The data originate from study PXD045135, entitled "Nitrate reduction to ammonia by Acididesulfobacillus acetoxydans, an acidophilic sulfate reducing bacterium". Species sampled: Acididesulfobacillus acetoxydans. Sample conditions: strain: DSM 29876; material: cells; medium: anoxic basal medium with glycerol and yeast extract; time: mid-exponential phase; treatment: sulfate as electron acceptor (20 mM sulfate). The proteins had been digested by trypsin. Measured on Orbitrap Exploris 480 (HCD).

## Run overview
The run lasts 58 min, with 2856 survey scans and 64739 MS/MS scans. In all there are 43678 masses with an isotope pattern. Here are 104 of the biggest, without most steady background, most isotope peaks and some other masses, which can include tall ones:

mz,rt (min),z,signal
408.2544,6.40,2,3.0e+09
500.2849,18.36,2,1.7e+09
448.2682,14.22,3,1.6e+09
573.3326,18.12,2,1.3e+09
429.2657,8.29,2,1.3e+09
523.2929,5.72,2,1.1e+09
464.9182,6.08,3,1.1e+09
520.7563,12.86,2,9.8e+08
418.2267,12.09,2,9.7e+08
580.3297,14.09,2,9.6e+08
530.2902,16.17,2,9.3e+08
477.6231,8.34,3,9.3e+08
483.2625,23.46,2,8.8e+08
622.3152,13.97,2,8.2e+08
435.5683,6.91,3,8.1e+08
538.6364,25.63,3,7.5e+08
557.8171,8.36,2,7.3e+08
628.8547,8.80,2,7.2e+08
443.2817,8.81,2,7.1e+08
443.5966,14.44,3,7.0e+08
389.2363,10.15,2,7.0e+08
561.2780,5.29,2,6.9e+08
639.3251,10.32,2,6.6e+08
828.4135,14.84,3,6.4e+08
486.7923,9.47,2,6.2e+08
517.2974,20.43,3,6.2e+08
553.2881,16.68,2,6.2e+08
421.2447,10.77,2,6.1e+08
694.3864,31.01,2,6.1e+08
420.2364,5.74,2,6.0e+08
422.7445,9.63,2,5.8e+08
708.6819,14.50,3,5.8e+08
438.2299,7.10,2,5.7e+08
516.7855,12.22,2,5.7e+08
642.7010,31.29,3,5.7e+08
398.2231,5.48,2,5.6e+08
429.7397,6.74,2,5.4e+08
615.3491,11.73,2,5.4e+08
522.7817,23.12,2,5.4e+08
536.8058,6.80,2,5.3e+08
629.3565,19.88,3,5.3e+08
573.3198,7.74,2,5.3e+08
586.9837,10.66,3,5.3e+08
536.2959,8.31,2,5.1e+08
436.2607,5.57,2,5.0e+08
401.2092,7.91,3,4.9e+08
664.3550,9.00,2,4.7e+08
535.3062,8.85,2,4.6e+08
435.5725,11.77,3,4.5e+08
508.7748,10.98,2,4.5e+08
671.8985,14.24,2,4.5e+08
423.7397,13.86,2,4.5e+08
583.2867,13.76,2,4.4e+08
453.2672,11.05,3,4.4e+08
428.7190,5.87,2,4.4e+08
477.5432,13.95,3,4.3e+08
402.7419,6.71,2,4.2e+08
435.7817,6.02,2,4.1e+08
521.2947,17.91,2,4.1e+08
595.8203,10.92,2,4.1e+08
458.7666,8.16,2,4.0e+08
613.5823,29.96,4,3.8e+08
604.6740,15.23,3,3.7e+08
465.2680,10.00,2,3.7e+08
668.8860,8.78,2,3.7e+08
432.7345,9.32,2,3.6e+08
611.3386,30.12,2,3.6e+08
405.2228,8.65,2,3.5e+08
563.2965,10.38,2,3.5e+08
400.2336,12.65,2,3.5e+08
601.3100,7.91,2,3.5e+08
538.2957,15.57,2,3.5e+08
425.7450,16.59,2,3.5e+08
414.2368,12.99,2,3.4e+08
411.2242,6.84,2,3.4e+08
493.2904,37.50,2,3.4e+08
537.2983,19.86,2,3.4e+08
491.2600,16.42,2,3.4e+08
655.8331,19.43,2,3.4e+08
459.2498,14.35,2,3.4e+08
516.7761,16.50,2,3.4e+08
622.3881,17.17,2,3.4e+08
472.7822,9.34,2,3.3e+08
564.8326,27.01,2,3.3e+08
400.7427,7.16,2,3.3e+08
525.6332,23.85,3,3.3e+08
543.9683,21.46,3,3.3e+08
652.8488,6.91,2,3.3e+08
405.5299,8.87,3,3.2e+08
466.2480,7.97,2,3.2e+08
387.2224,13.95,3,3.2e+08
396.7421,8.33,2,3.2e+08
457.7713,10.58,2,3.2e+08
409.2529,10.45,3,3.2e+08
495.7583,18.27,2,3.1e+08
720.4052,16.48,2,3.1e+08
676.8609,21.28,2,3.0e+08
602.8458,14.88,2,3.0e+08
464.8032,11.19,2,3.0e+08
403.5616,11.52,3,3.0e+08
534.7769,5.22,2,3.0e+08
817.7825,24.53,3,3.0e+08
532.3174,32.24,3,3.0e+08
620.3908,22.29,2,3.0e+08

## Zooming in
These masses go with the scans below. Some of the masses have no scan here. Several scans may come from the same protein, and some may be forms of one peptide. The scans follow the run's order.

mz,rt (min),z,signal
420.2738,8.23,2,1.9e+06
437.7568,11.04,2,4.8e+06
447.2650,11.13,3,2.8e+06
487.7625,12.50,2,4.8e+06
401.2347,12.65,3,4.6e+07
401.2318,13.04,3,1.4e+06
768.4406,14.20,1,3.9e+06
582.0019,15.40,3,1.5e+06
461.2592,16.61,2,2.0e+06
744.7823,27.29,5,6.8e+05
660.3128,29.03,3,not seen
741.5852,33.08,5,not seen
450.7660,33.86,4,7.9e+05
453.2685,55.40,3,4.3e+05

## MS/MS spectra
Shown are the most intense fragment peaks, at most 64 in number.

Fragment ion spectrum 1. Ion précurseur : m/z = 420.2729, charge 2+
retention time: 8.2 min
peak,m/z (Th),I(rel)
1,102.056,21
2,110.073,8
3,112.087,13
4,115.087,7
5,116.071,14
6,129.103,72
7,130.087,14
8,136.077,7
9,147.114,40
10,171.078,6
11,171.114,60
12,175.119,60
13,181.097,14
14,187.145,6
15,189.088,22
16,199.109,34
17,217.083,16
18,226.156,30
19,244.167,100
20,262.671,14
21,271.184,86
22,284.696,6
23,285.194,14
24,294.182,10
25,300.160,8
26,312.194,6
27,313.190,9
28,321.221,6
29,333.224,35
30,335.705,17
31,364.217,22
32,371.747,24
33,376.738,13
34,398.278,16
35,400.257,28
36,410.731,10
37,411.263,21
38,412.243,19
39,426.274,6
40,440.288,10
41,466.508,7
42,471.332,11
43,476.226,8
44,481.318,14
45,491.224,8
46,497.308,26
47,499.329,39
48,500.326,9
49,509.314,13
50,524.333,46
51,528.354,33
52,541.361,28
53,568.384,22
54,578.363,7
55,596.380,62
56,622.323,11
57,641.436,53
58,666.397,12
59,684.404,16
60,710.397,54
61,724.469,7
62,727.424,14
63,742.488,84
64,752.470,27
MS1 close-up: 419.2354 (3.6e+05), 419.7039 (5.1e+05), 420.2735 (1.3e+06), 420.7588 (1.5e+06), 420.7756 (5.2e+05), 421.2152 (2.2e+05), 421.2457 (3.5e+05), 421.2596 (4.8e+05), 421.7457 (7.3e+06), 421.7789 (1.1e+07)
Likeliest peptide: PTLKGVPK (near certain, 99%)
Source protein: Formate--tetrahydrofolate ligase (fhs, A0A8S0VVP6)
What each peak is: {"147.114": "y1+", "244.167": "y2+", "400.257": "y4+", "528.354": "y5+", "641.436": "y6+", "321.221": "y6++", "742.488": "y7+", "371.747": "y7++", "199.109": "b2+", "312.194": "b3+", "440.288": "b4+", "497.308": "b5+", "596.380": "b6+", "129.103": "y1-H2O+", "130.087": "y1-NH3+", "226.156": "y2-H2O+", "724.469": "y7-H2O+", "181.097": "b2-H2O+", "294.182": "b3-H2O+", "171.114": "a2+", "568.384": "a6+", "411.263": "parent-H2O++", "285.194": "internal-KGV", "398.278": "internal-LKGV"}

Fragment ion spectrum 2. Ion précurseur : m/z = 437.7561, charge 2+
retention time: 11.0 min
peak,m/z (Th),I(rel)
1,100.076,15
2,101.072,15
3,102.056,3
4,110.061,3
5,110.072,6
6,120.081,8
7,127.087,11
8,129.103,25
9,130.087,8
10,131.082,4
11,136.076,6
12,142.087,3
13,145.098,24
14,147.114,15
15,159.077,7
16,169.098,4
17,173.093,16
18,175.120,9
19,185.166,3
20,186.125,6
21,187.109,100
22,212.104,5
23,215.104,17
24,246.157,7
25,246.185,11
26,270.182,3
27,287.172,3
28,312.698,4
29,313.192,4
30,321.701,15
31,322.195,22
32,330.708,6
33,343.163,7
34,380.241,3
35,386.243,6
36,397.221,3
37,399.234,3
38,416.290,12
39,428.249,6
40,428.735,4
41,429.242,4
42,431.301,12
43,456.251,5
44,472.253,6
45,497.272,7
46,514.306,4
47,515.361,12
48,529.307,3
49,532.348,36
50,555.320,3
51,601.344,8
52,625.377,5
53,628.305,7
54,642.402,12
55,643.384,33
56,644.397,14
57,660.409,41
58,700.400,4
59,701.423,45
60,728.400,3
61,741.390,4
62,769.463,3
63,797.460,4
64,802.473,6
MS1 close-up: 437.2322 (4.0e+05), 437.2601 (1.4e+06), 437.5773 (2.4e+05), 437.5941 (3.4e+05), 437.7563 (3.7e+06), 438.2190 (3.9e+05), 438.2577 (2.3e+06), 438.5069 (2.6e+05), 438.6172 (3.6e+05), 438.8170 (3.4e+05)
Likeliest peptide: DVQTGKVK (near certain, 99%)
Source protein: Formate--tetrahydrofolate ligase (fhs, A0A8S0VVP6)
What each peak is: {"147.114": "y1+", "246.185": "y2+", "431.301": "y4+", "532.348": "y5+", "660.409": "y6+", "330.708": "y6++", "380.241": "y7++", "215.104": "b2+", "343.163": "b3+", "728.400": "b7+", "129.103": "y1-H2O+", "130.087": "y1-NH3+", "642.402": "y6-H2O+", "643.384": "y6-NH3+", "321.701": "y6-H2O++", "322.195": "y6-NH3++", "187.109": "a2+", "700.400": "a7+", "429.242": "parent-NH3++", "131.082": "internal-TG-CO", "159.077": "internal-TG", "186.125": "internal-GK", "287.172": "internal-TGK", "386.243": "internal-TGKV", "101.072": "immonium Q"}

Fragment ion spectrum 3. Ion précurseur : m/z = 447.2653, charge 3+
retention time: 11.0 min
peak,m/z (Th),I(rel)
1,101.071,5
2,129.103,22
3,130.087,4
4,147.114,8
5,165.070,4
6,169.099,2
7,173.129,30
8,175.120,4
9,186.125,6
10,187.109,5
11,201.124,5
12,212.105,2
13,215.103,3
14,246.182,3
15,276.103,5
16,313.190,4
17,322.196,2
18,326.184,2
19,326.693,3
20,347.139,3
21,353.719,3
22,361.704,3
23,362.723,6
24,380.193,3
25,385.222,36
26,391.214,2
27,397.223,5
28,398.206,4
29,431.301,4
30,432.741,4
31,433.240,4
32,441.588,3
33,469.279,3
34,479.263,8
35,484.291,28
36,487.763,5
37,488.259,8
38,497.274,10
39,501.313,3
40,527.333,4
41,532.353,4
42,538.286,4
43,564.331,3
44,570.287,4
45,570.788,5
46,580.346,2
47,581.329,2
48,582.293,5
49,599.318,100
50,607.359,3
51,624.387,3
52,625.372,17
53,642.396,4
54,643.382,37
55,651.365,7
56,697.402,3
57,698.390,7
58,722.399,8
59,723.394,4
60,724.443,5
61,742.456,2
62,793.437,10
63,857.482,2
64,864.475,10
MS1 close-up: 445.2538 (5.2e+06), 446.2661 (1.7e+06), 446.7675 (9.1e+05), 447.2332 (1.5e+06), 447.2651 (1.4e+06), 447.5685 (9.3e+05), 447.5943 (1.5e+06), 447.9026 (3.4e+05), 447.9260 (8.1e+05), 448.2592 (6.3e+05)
Compared with scan 2, the neutral mass is about 465.28 Da heavier. Recurring here: scan 2's y1+, y2+ and y4+.
Likeliest peptide: RIDVDVQT(-h2o)GKVK (likely, 65%) / another sequence or form (long shot, 35%)
Source protein: Formate--tetrahydrofolate ligase (fhs, A0A8S0VVP6), if the peptide is right
What each peak is: {"147.114": "y1+", "246.182": "y2+", "431.301": "y4+", "642.396": "y6+", "385.222": "b3+", "484.291": "b4+", "599.318": "b5+", "698.390": "b6+", "129.103": "y1-H2O+", "130.087": "y1-NH3+", "624.387": "y6-H2O+", "625.372": "y6-NH3+", "313.190": "y6-NH3++", "724.443": "y7-NH3+", "362.723": "y7-NH3++", "469.279": "y9-H2O++", "582.293": "b5-NH3+", "441.588": "parent-NH3+++", "186.125": "internal-GK", "187.109": "internal-DV-CO", "212.105": "internal-QT(-h2o)", "215.103": "internal-DV", "397.223": "internal-QT(-h2o)GK", "101.071": "immonium Q"}

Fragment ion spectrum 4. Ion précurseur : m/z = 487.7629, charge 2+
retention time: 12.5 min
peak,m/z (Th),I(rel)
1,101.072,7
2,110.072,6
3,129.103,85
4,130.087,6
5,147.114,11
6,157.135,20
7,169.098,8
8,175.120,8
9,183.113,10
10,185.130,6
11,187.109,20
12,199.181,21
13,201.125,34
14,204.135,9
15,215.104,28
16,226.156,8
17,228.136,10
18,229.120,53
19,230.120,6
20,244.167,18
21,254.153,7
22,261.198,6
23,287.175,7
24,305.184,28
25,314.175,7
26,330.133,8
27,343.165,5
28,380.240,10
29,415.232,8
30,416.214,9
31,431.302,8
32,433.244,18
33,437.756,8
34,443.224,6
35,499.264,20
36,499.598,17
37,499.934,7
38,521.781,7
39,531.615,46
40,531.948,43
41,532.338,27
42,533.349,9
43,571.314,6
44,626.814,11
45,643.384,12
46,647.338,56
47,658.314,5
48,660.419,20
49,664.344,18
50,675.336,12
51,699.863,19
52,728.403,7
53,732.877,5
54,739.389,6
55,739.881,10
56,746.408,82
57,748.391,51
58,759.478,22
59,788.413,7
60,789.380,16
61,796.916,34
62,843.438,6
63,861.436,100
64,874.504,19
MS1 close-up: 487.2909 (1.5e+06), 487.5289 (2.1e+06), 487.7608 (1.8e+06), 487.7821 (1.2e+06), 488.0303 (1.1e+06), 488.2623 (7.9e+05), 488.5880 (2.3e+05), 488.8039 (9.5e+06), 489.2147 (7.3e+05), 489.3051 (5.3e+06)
Likeliest peptide: IDVDVQTGK (near certain, 99%)
Source protein: Formate--tetrahydrofolate ligase (fhs, A0A8S0VVP6)
What each peak is: {"147.114": "y1+", "204.135": "y2+", "305.184": "y3+", "433.244": "y4+", "647.338": "y6+", "746.408": "y7+", "861.436": "y8+", "229.120": "b2+", "129.103": "y1-H2O+", "130.087": "y1-NH3+", "187.109": "y2-NH3+", "287.175": "y3-H2O+", "415.232": "y4-H2O+", "416.214": "y4-NH3+", "728.403": "y7-H2O+", "201.125": "a2+", "314.175": "internal-VDV", "330.133": "internal-DVD", "343.165": "internal-DVQ", "101.072": "immonium Q"}

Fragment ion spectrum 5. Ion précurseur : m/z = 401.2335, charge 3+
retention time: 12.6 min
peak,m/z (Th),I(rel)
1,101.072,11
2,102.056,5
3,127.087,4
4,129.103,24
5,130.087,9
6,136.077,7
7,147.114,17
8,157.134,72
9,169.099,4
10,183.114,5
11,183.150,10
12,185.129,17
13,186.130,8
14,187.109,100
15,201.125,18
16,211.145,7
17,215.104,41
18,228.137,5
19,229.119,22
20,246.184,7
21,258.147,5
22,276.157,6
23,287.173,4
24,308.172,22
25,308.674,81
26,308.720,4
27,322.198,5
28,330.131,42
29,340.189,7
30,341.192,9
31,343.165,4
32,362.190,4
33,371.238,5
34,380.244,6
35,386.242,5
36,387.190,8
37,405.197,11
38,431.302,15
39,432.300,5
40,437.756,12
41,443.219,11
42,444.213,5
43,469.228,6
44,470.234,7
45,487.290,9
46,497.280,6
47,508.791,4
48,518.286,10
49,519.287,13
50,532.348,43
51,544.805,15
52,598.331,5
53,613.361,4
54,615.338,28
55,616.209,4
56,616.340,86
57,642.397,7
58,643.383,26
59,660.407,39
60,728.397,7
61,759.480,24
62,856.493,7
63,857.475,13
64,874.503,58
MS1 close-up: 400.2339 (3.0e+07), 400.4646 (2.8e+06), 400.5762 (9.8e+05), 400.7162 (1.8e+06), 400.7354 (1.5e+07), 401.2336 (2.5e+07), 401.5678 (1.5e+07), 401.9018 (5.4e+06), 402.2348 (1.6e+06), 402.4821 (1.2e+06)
Compared with scan 4, the neutral mass is about 227.17 Da heavier. Recurring here: that scan's b2+ and y1+. Moved by the same mass: scan 4's y2+ to 431.302 (y4+ here), y3+ to 532.348 (y5+ here), y4+ to 660.407 (y6+ here), y6+ to 874.503 (y8+ here).
Likeliest peptide: IDVDVQTGKVK (near certain, 99%)
Source protein: Formate--tetrahydrofolate ligase (fhs, A0A8S0VVP6)
What each peak is: {"147.114": "y1+", "246.184": "y2+", "431.302": "y4+", "532.348": "y5+", "660.407": "y6+", "759.480": "y7+", "380.244": "y7++", "874.503": "y8+", "437.756": "y8++", "487.290": "y9++", "544.805": "y10++", "229.119": "b2+", "443.219": "b4+", "129.103": "y1-H2O+", "130.087": "y1-NH3+", "642.397": "y6-H2O+", "643.383": "y6-NH3+", "322.198": "y6-NH3++", "371.238": "y7-H2O++", "856.493": "y8-H2O+", "857.475": "y8-NH3+", "519.287": "b10-H2O++", "201.125": "a2+", "287.173": "internal-TGK", "330.131": "internal-DVD", "343.165": "internal-DVQ", "386.242": "internal-TGKV", "444.213": "internal-DVQT", "101.072": "immonium Q"}

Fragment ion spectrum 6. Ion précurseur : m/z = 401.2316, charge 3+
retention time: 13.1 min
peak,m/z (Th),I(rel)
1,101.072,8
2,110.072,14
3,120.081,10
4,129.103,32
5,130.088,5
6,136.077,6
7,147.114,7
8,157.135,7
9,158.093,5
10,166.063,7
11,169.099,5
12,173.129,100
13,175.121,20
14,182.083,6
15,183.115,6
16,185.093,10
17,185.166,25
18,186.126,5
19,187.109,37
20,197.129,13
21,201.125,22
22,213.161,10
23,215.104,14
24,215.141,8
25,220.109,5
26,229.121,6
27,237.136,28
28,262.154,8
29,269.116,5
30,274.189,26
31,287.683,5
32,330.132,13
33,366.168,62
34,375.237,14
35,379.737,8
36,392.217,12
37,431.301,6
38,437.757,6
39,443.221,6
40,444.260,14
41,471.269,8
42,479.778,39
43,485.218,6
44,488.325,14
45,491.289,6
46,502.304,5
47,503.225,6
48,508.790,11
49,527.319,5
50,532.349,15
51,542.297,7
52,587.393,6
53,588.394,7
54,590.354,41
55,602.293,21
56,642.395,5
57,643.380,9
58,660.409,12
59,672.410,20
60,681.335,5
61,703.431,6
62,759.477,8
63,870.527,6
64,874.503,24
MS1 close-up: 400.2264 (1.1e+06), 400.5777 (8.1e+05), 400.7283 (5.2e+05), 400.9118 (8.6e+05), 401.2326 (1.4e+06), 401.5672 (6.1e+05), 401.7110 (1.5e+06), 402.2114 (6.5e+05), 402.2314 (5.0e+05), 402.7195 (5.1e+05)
Same precursor as scan 5. Shared peaks include that scan's b4+, y1+, y4+, y5+, y6+, y7+, y8+ and y8++.
Likeliest peptide: IDVDVQTGKVK (very likely, 90%)
Source protein: Formate--tetrahydrofolate ligase (fhs, A0A8S0VVP6)
What each peak is: {"147.114": "y1+", "431.301": "y4+", "532.349": "y5+", "660.409": "y6+", "759.477": "y7+", "874.503": "y8+", "437.757": "y8++", "229.121": "b2+", "443.221": "b4+", "129.103": "y1-H2O+", "130.088": "y1-NH3+", "642.395": "y6-H2O+", "643.380": "y6-NH3+", "201.125": "a2+", "101.072": "immonium Q"}

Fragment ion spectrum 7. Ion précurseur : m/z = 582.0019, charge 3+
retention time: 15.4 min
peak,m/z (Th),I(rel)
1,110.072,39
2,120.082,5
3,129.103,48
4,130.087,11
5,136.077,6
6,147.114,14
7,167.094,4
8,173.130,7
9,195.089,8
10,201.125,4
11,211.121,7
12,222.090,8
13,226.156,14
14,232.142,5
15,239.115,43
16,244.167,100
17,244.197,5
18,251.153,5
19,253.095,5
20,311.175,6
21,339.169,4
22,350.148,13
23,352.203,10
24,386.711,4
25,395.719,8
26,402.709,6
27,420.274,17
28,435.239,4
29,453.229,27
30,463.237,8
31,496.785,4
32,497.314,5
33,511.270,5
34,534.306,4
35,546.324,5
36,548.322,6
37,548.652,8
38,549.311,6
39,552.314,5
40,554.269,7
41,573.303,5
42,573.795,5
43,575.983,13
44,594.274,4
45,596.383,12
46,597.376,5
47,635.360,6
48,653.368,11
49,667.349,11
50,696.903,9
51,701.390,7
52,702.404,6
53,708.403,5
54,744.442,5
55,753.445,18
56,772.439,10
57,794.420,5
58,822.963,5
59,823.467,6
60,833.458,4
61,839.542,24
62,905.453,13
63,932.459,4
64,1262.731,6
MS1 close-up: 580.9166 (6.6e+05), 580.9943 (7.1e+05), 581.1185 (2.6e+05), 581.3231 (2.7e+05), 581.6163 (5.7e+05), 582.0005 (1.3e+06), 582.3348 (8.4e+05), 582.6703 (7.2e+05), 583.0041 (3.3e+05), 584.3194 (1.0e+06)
Likeliest peptide: THLSLTHDPTLKGVPK (near certain, 99%)
Source protein: Formate--tetrahydrofolate ligase (fhs, A0A8S0VVP6)
What each peak is: {"147.114": "y1+", "244.167": "y2+", "839.542": "y8+", "420.274": "y8++", "546.324": "y10++", "696.903": "y13++", "753.445": "y14++", "548.322": "y15+++", "239.115": "b2+", "352.203": "b3+", "552.314": "b5+", "653.368": "b6+", "395.719": "b7++", "905.453": "b8+", "453.229": "b8++", "701.390": "b13++", "129.103": "y1-H2O+", "130.087": "y1-NH3+", "226.156": "y2-H2O+", "744.442": "y14-H2O++", "534.306": "b5-H2O+", "635.360": "b6-H2O+", "386.711": "b7-H2O++", "211.121": "a2+", "173.130": "internal-LS-CO", "201.125": "internal-LS", "251.153": "internal-HL", "253.095": "internal-HD", "350.148": "internal-HDP", "497.314": "internal-PTLKG", "596.383": "internal-PTLKGV", "110.072": "immonium H", "548.652": "y15+++ M+1"}

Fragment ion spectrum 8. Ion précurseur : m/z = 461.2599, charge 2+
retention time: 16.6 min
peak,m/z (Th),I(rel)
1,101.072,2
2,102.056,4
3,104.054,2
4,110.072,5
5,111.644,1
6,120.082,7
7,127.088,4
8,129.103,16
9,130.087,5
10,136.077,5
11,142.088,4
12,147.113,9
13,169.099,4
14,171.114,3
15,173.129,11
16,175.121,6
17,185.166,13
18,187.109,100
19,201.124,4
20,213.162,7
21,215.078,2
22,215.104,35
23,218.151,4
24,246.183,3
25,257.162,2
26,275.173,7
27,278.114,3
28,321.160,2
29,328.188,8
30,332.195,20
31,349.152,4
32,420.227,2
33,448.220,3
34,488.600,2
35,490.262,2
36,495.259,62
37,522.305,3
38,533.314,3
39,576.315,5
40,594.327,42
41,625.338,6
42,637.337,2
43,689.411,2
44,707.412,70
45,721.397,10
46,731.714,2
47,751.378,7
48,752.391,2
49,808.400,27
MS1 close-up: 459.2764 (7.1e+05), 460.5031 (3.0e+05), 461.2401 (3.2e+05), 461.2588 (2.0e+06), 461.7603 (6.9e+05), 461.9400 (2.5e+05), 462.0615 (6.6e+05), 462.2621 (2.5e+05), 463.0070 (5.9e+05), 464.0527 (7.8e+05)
Likeliest peptide: DVLVYGGAK (near certain, 99%)
Source protein: Formate--tetrahydrofolate ligase (fhs, A0A8S0VVP6)
What each peak is: {"147.113": "y1+", "218.151": "y2+", "275.173": "y3+", "332.195": "y4+", "495.259": "y5+", "594.327": "y6+", "707.412": "y7+", "215.104": "b2+", "328.188": "b3+", "129.103": "y1-H2O+", "130.087": "y1-NH3+", "201.124": "y2-NH3+", "257.162": "y3-H2O+", "187.109": "a2+", "185.166": "internal-VL-CO", "213.162": "internal-VL", "278.114": "internal-YGG", "349.152": "internal-YGGA", "136.077": "immonium Y"}

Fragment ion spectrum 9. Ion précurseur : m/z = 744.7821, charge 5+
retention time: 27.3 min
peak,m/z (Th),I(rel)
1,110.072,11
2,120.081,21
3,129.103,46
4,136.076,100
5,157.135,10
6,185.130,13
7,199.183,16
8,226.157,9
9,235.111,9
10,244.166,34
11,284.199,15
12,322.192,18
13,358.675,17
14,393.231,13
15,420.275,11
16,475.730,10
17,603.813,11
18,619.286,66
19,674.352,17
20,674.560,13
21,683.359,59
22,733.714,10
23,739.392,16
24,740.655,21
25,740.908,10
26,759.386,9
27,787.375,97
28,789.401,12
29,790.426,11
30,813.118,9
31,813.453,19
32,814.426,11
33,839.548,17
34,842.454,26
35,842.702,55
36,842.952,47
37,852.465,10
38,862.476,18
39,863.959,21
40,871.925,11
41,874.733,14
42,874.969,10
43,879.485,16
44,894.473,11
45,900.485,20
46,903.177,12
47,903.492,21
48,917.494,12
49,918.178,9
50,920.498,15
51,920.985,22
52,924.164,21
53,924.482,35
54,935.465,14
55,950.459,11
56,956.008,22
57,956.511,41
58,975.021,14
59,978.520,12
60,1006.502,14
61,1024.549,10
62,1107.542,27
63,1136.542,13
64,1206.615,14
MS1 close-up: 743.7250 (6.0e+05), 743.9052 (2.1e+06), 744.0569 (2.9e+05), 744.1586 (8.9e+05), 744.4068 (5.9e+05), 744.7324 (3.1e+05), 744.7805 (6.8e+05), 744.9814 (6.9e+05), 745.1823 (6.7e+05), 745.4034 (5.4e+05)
Compared with scan 7, the neutral mass is about 1975.89 Da heavier. Shared peaks include that scan's y2+, y8+ and y8++.
Likeliest peptide: RFEADPAYADFATM(ox)M(ox)VKTHLSLTHDPTLKGVPK (very likely, 90%)
Source protein: Formate--tetrahydrofolate ligase (fhs, A0A8S0VVP6)
What each peak is: {"244.166": "y2+", "839.548": "y8+", "420.275": "y8++", "813.118": "y22+++", "900.485": "y24+++", "924.164": "y25+++", "978.520": "y26+++", "619.286": "b5+", "358.675": "b6++", "787.375": "b7+", "950.459": "b8+", "475.730": "b8++", "1107.542": "b29+++", "129.103": "y1-H2O+", "226.157": "y2-H2O+", "813.453": "y15-NH3++", "759.386": "a7+", "110.072": "immonium H", "120.081": "immonium F", "136.076": "immonium Y"}

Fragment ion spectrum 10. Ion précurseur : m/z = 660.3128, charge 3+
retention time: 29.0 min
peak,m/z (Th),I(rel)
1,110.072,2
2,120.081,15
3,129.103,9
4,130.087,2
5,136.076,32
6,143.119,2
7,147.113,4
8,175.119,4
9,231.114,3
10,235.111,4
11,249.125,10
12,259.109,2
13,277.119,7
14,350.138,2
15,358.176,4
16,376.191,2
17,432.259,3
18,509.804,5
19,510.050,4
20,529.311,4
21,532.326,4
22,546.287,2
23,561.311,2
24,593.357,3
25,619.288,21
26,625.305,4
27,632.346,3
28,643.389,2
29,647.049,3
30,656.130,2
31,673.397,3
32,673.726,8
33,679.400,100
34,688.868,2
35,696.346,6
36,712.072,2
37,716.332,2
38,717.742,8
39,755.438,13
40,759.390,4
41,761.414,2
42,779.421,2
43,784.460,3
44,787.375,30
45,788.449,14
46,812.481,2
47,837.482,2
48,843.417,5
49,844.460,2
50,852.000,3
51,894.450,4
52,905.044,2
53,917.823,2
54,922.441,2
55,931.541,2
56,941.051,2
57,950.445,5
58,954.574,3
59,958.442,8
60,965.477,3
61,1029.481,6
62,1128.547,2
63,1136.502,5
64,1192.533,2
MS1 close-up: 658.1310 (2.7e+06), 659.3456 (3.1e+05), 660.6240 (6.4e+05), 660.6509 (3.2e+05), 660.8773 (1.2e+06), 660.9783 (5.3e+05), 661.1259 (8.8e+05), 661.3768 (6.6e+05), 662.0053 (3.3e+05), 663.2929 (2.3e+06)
Compared with scan 9, this peptide measures about 1740.96 Da lighter. The peaks in common include scan 9's b5+, b7+ and b8+.
Likeliest peptide: RFEADPAYADFATMM(ox)VK (toss-up, 60%) / RFEADPAYADFATM(ox)MVK (long shot, 35%)
Localization is not certain.
Source protein: Formate--tetrahydrofolate ligase (fhs, A0A8S0VVP6)
What each peak is, assuming the first: {"147.113": "y1+", "625.305": "y5+", "696.346": "y6+", "843.417": "y7+", "958.442": "y8+", "1029.481": "y9+", "1192.533": "y10+", "619.288": "b5+", "716.332": "b6+", "787.375": "b7+", "950.445": "b8+", "1136.502": "b10+", "129.103": "y1-H2O+", "130.087": "y1-NH3+", "376.191": "y3-NH3+", "561.311": "y5-CH4SO+", "632.346": "y6-CH4SO+", "779.421": "y7-CH4SO+", "965.477": "y9-CH4SO+", "1128.547": "y10-CH4SO+", "922.441": "a8+", "350.138": "internal-YAD", "120.081": "immonium F", "136.076": "immonium Y"}

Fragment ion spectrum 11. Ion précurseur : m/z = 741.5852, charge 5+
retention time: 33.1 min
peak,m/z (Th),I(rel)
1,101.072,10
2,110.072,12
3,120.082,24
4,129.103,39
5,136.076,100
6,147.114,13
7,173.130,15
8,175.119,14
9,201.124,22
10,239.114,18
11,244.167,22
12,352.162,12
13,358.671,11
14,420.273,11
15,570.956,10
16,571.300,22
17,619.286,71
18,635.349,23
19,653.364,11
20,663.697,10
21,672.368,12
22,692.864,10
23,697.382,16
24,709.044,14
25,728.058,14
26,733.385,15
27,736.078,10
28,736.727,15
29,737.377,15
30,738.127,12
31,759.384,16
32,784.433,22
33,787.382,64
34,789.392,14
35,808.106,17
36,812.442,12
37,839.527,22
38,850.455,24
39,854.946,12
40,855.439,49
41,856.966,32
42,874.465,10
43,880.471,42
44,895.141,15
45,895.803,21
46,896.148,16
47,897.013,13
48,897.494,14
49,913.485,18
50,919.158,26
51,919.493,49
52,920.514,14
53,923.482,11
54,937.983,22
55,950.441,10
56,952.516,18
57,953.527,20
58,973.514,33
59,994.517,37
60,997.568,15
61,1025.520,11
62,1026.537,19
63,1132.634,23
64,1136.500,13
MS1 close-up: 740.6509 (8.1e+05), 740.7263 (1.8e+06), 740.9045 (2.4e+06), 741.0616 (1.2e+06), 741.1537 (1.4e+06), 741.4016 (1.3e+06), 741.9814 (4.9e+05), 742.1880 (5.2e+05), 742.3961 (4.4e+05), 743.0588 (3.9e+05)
Likeliest peptide: RFEADPAYADFATM(ox)MVKTHLSLTHDPTLKGVPK (toss-up, 45%) / RFEADPAYADFATMM(ox)VKTHLSLTHDPTLKGVPK (toss-up, 45%)
Localization is not certain.
Source protein: Formate--tetrahydrofolate ligase (fhs, A0A8S0VVP6)
What each peak is, assuming the first: {"147.114": "y1+", "244.167": "y2+", "420.273": "y8++", "895.141": "y24+++", "619.286": "b5+", "358.671": "b6++", "787.382": "b7+", "950.441": "b8+", "1136.500": "b10+", "129.103": "y1-H2O+", "759.384": "a7+", "110.072": "immonium H", "120.082": "immonium F", "136.076": "immonium Y"}

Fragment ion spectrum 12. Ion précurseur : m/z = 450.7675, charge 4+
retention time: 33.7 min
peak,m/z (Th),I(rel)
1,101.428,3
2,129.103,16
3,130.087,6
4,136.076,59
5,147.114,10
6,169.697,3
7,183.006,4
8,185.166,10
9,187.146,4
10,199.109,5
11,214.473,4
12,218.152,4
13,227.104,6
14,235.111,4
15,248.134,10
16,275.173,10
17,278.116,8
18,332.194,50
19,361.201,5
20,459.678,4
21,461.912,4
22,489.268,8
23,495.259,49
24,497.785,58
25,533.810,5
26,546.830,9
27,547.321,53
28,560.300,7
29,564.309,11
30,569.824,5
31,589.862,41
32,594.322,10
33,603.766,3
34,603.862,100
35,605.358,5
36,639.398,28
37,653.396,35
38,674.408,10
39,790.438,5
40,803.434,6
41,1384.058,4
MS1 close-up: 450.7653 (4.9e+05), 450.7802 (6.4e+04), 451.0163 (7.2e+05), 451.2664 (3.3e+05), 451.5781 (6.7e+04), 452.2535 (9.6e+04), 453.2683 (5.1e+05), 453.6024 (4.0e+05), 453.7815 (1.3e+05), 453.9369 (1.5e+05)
Relative to scan 8, this peptide measures about 878.54 Da heavier. Shared peaks include that scan's y1+, y2+, y3+, y4+, y5+ and y6+.
Likeliest peptide: GWRLPIRDVLVYGGAK (near certain, 99%)
Source protein: Formate--tetrahydrofolate ligase (fhs, A0A8S0VVP6)
What each peak is: {"147.114": "y1+", "218.152": "y2+", "275.173": "y3+", "332.194": "y4+", "495.259": "y5+", "248.134": "y5++", "594.322": "y6+", "497.785": "b8++", "547.321": "b9++", "603.862": "b10++", "653.396": "b11++", "129.103": "y1-H2O+", "130.087": "y1-NH3+", "489.268": "b8-NH3++", "278.116": "internal-YGG", "136.076": "immonium Y"}

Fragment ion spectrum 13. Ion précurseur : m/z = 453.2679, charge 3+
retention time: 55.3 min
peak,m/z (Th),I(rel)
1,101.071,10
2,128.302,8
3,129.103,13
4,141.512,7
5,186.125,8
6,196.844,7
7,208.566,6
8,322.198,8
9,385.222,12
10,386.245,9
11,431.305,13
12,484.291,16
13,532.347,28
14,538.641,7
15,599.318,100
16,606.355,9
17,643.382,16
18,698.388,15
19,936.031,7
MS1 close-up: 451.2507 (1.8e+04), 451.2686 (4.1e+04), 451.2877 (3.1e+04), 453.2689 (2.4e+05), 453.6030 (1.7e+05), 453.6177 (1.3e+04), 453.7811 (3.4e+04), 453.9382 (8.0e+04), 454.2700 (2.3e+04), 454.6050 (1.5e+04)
Against scan 5, this peptide measures about 156.10 Da heavier. The peaks in common include scan 5's y4+ and y5+. Shifted by that mass: scan 5's b2+ to 385.222 (b3+ here), b4+ to 599.318 (b5+ here).
Likeliest peptide: RIDVDVQTGKVK (near certain, 99%)
Source protein: Formate--tetrahydrofolate ligase (fhs, A0A8S0VVP6)
What each peak is: {"431.305": "y4+", "532.347": "y5+", "385.222": "b3+", "484.291": "b4+", "599.318": "b5+", "698.388": "b6+", "129.103": "y1-H2O+", "643.382": "y6-NH3+", "322.198": "y6-NH3++", "186.125": "internal-GK", "386.245": "internal-TGKV", "101.071": "immonium Q"}

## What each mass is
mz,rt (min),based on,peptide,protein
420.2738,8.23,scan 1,PTLKGVPK,fhs
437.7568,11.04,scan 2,DVQTGKVK,fhs
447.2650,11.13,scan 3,RIDVDVQT(-h2o)GKVK (uncertain),"fhs, if the peptide is right"
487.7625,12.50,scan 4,IDVDVQTGK,fhs
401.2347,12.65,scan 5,IDVDVQTGKVK,fhs
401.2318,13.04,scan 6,IDVDVQTGKVK,fhs
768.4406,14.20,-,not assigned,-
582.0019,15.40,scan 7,THLSLTHDPTLKGVPK,fhs
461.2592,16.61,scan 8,DVLVYGGAK,fhs
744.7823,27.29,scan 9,RFEADPAYADFATM(ox)M(ox)VKTHLSLTHDPTLKGVPK,fhs
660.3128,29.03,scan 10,RFEADPAYADFATMM(ox)VK (site uncertain),fhs
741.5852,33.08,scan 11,RFEADPAYADFATM(ox)MVKTHLSLTHDPTLKGVPK (site uncertain),fhs
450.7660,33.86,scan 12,GWRLPIRDVLVYGGAK,fhs
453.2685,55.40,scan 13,RIDVDVQTGKVK,fhs

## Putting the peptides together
- Scans 1, 2, 4, 5, 6, 7, 8, 9, 10, 11, 12 and 13: 10 peptides of Formate--tetrahydrofolate ligase (fhs, A0A8S0VVP6). These scans cover residues 501-549 and 572-583 of its 586 residues. Scan 3 may belong here too.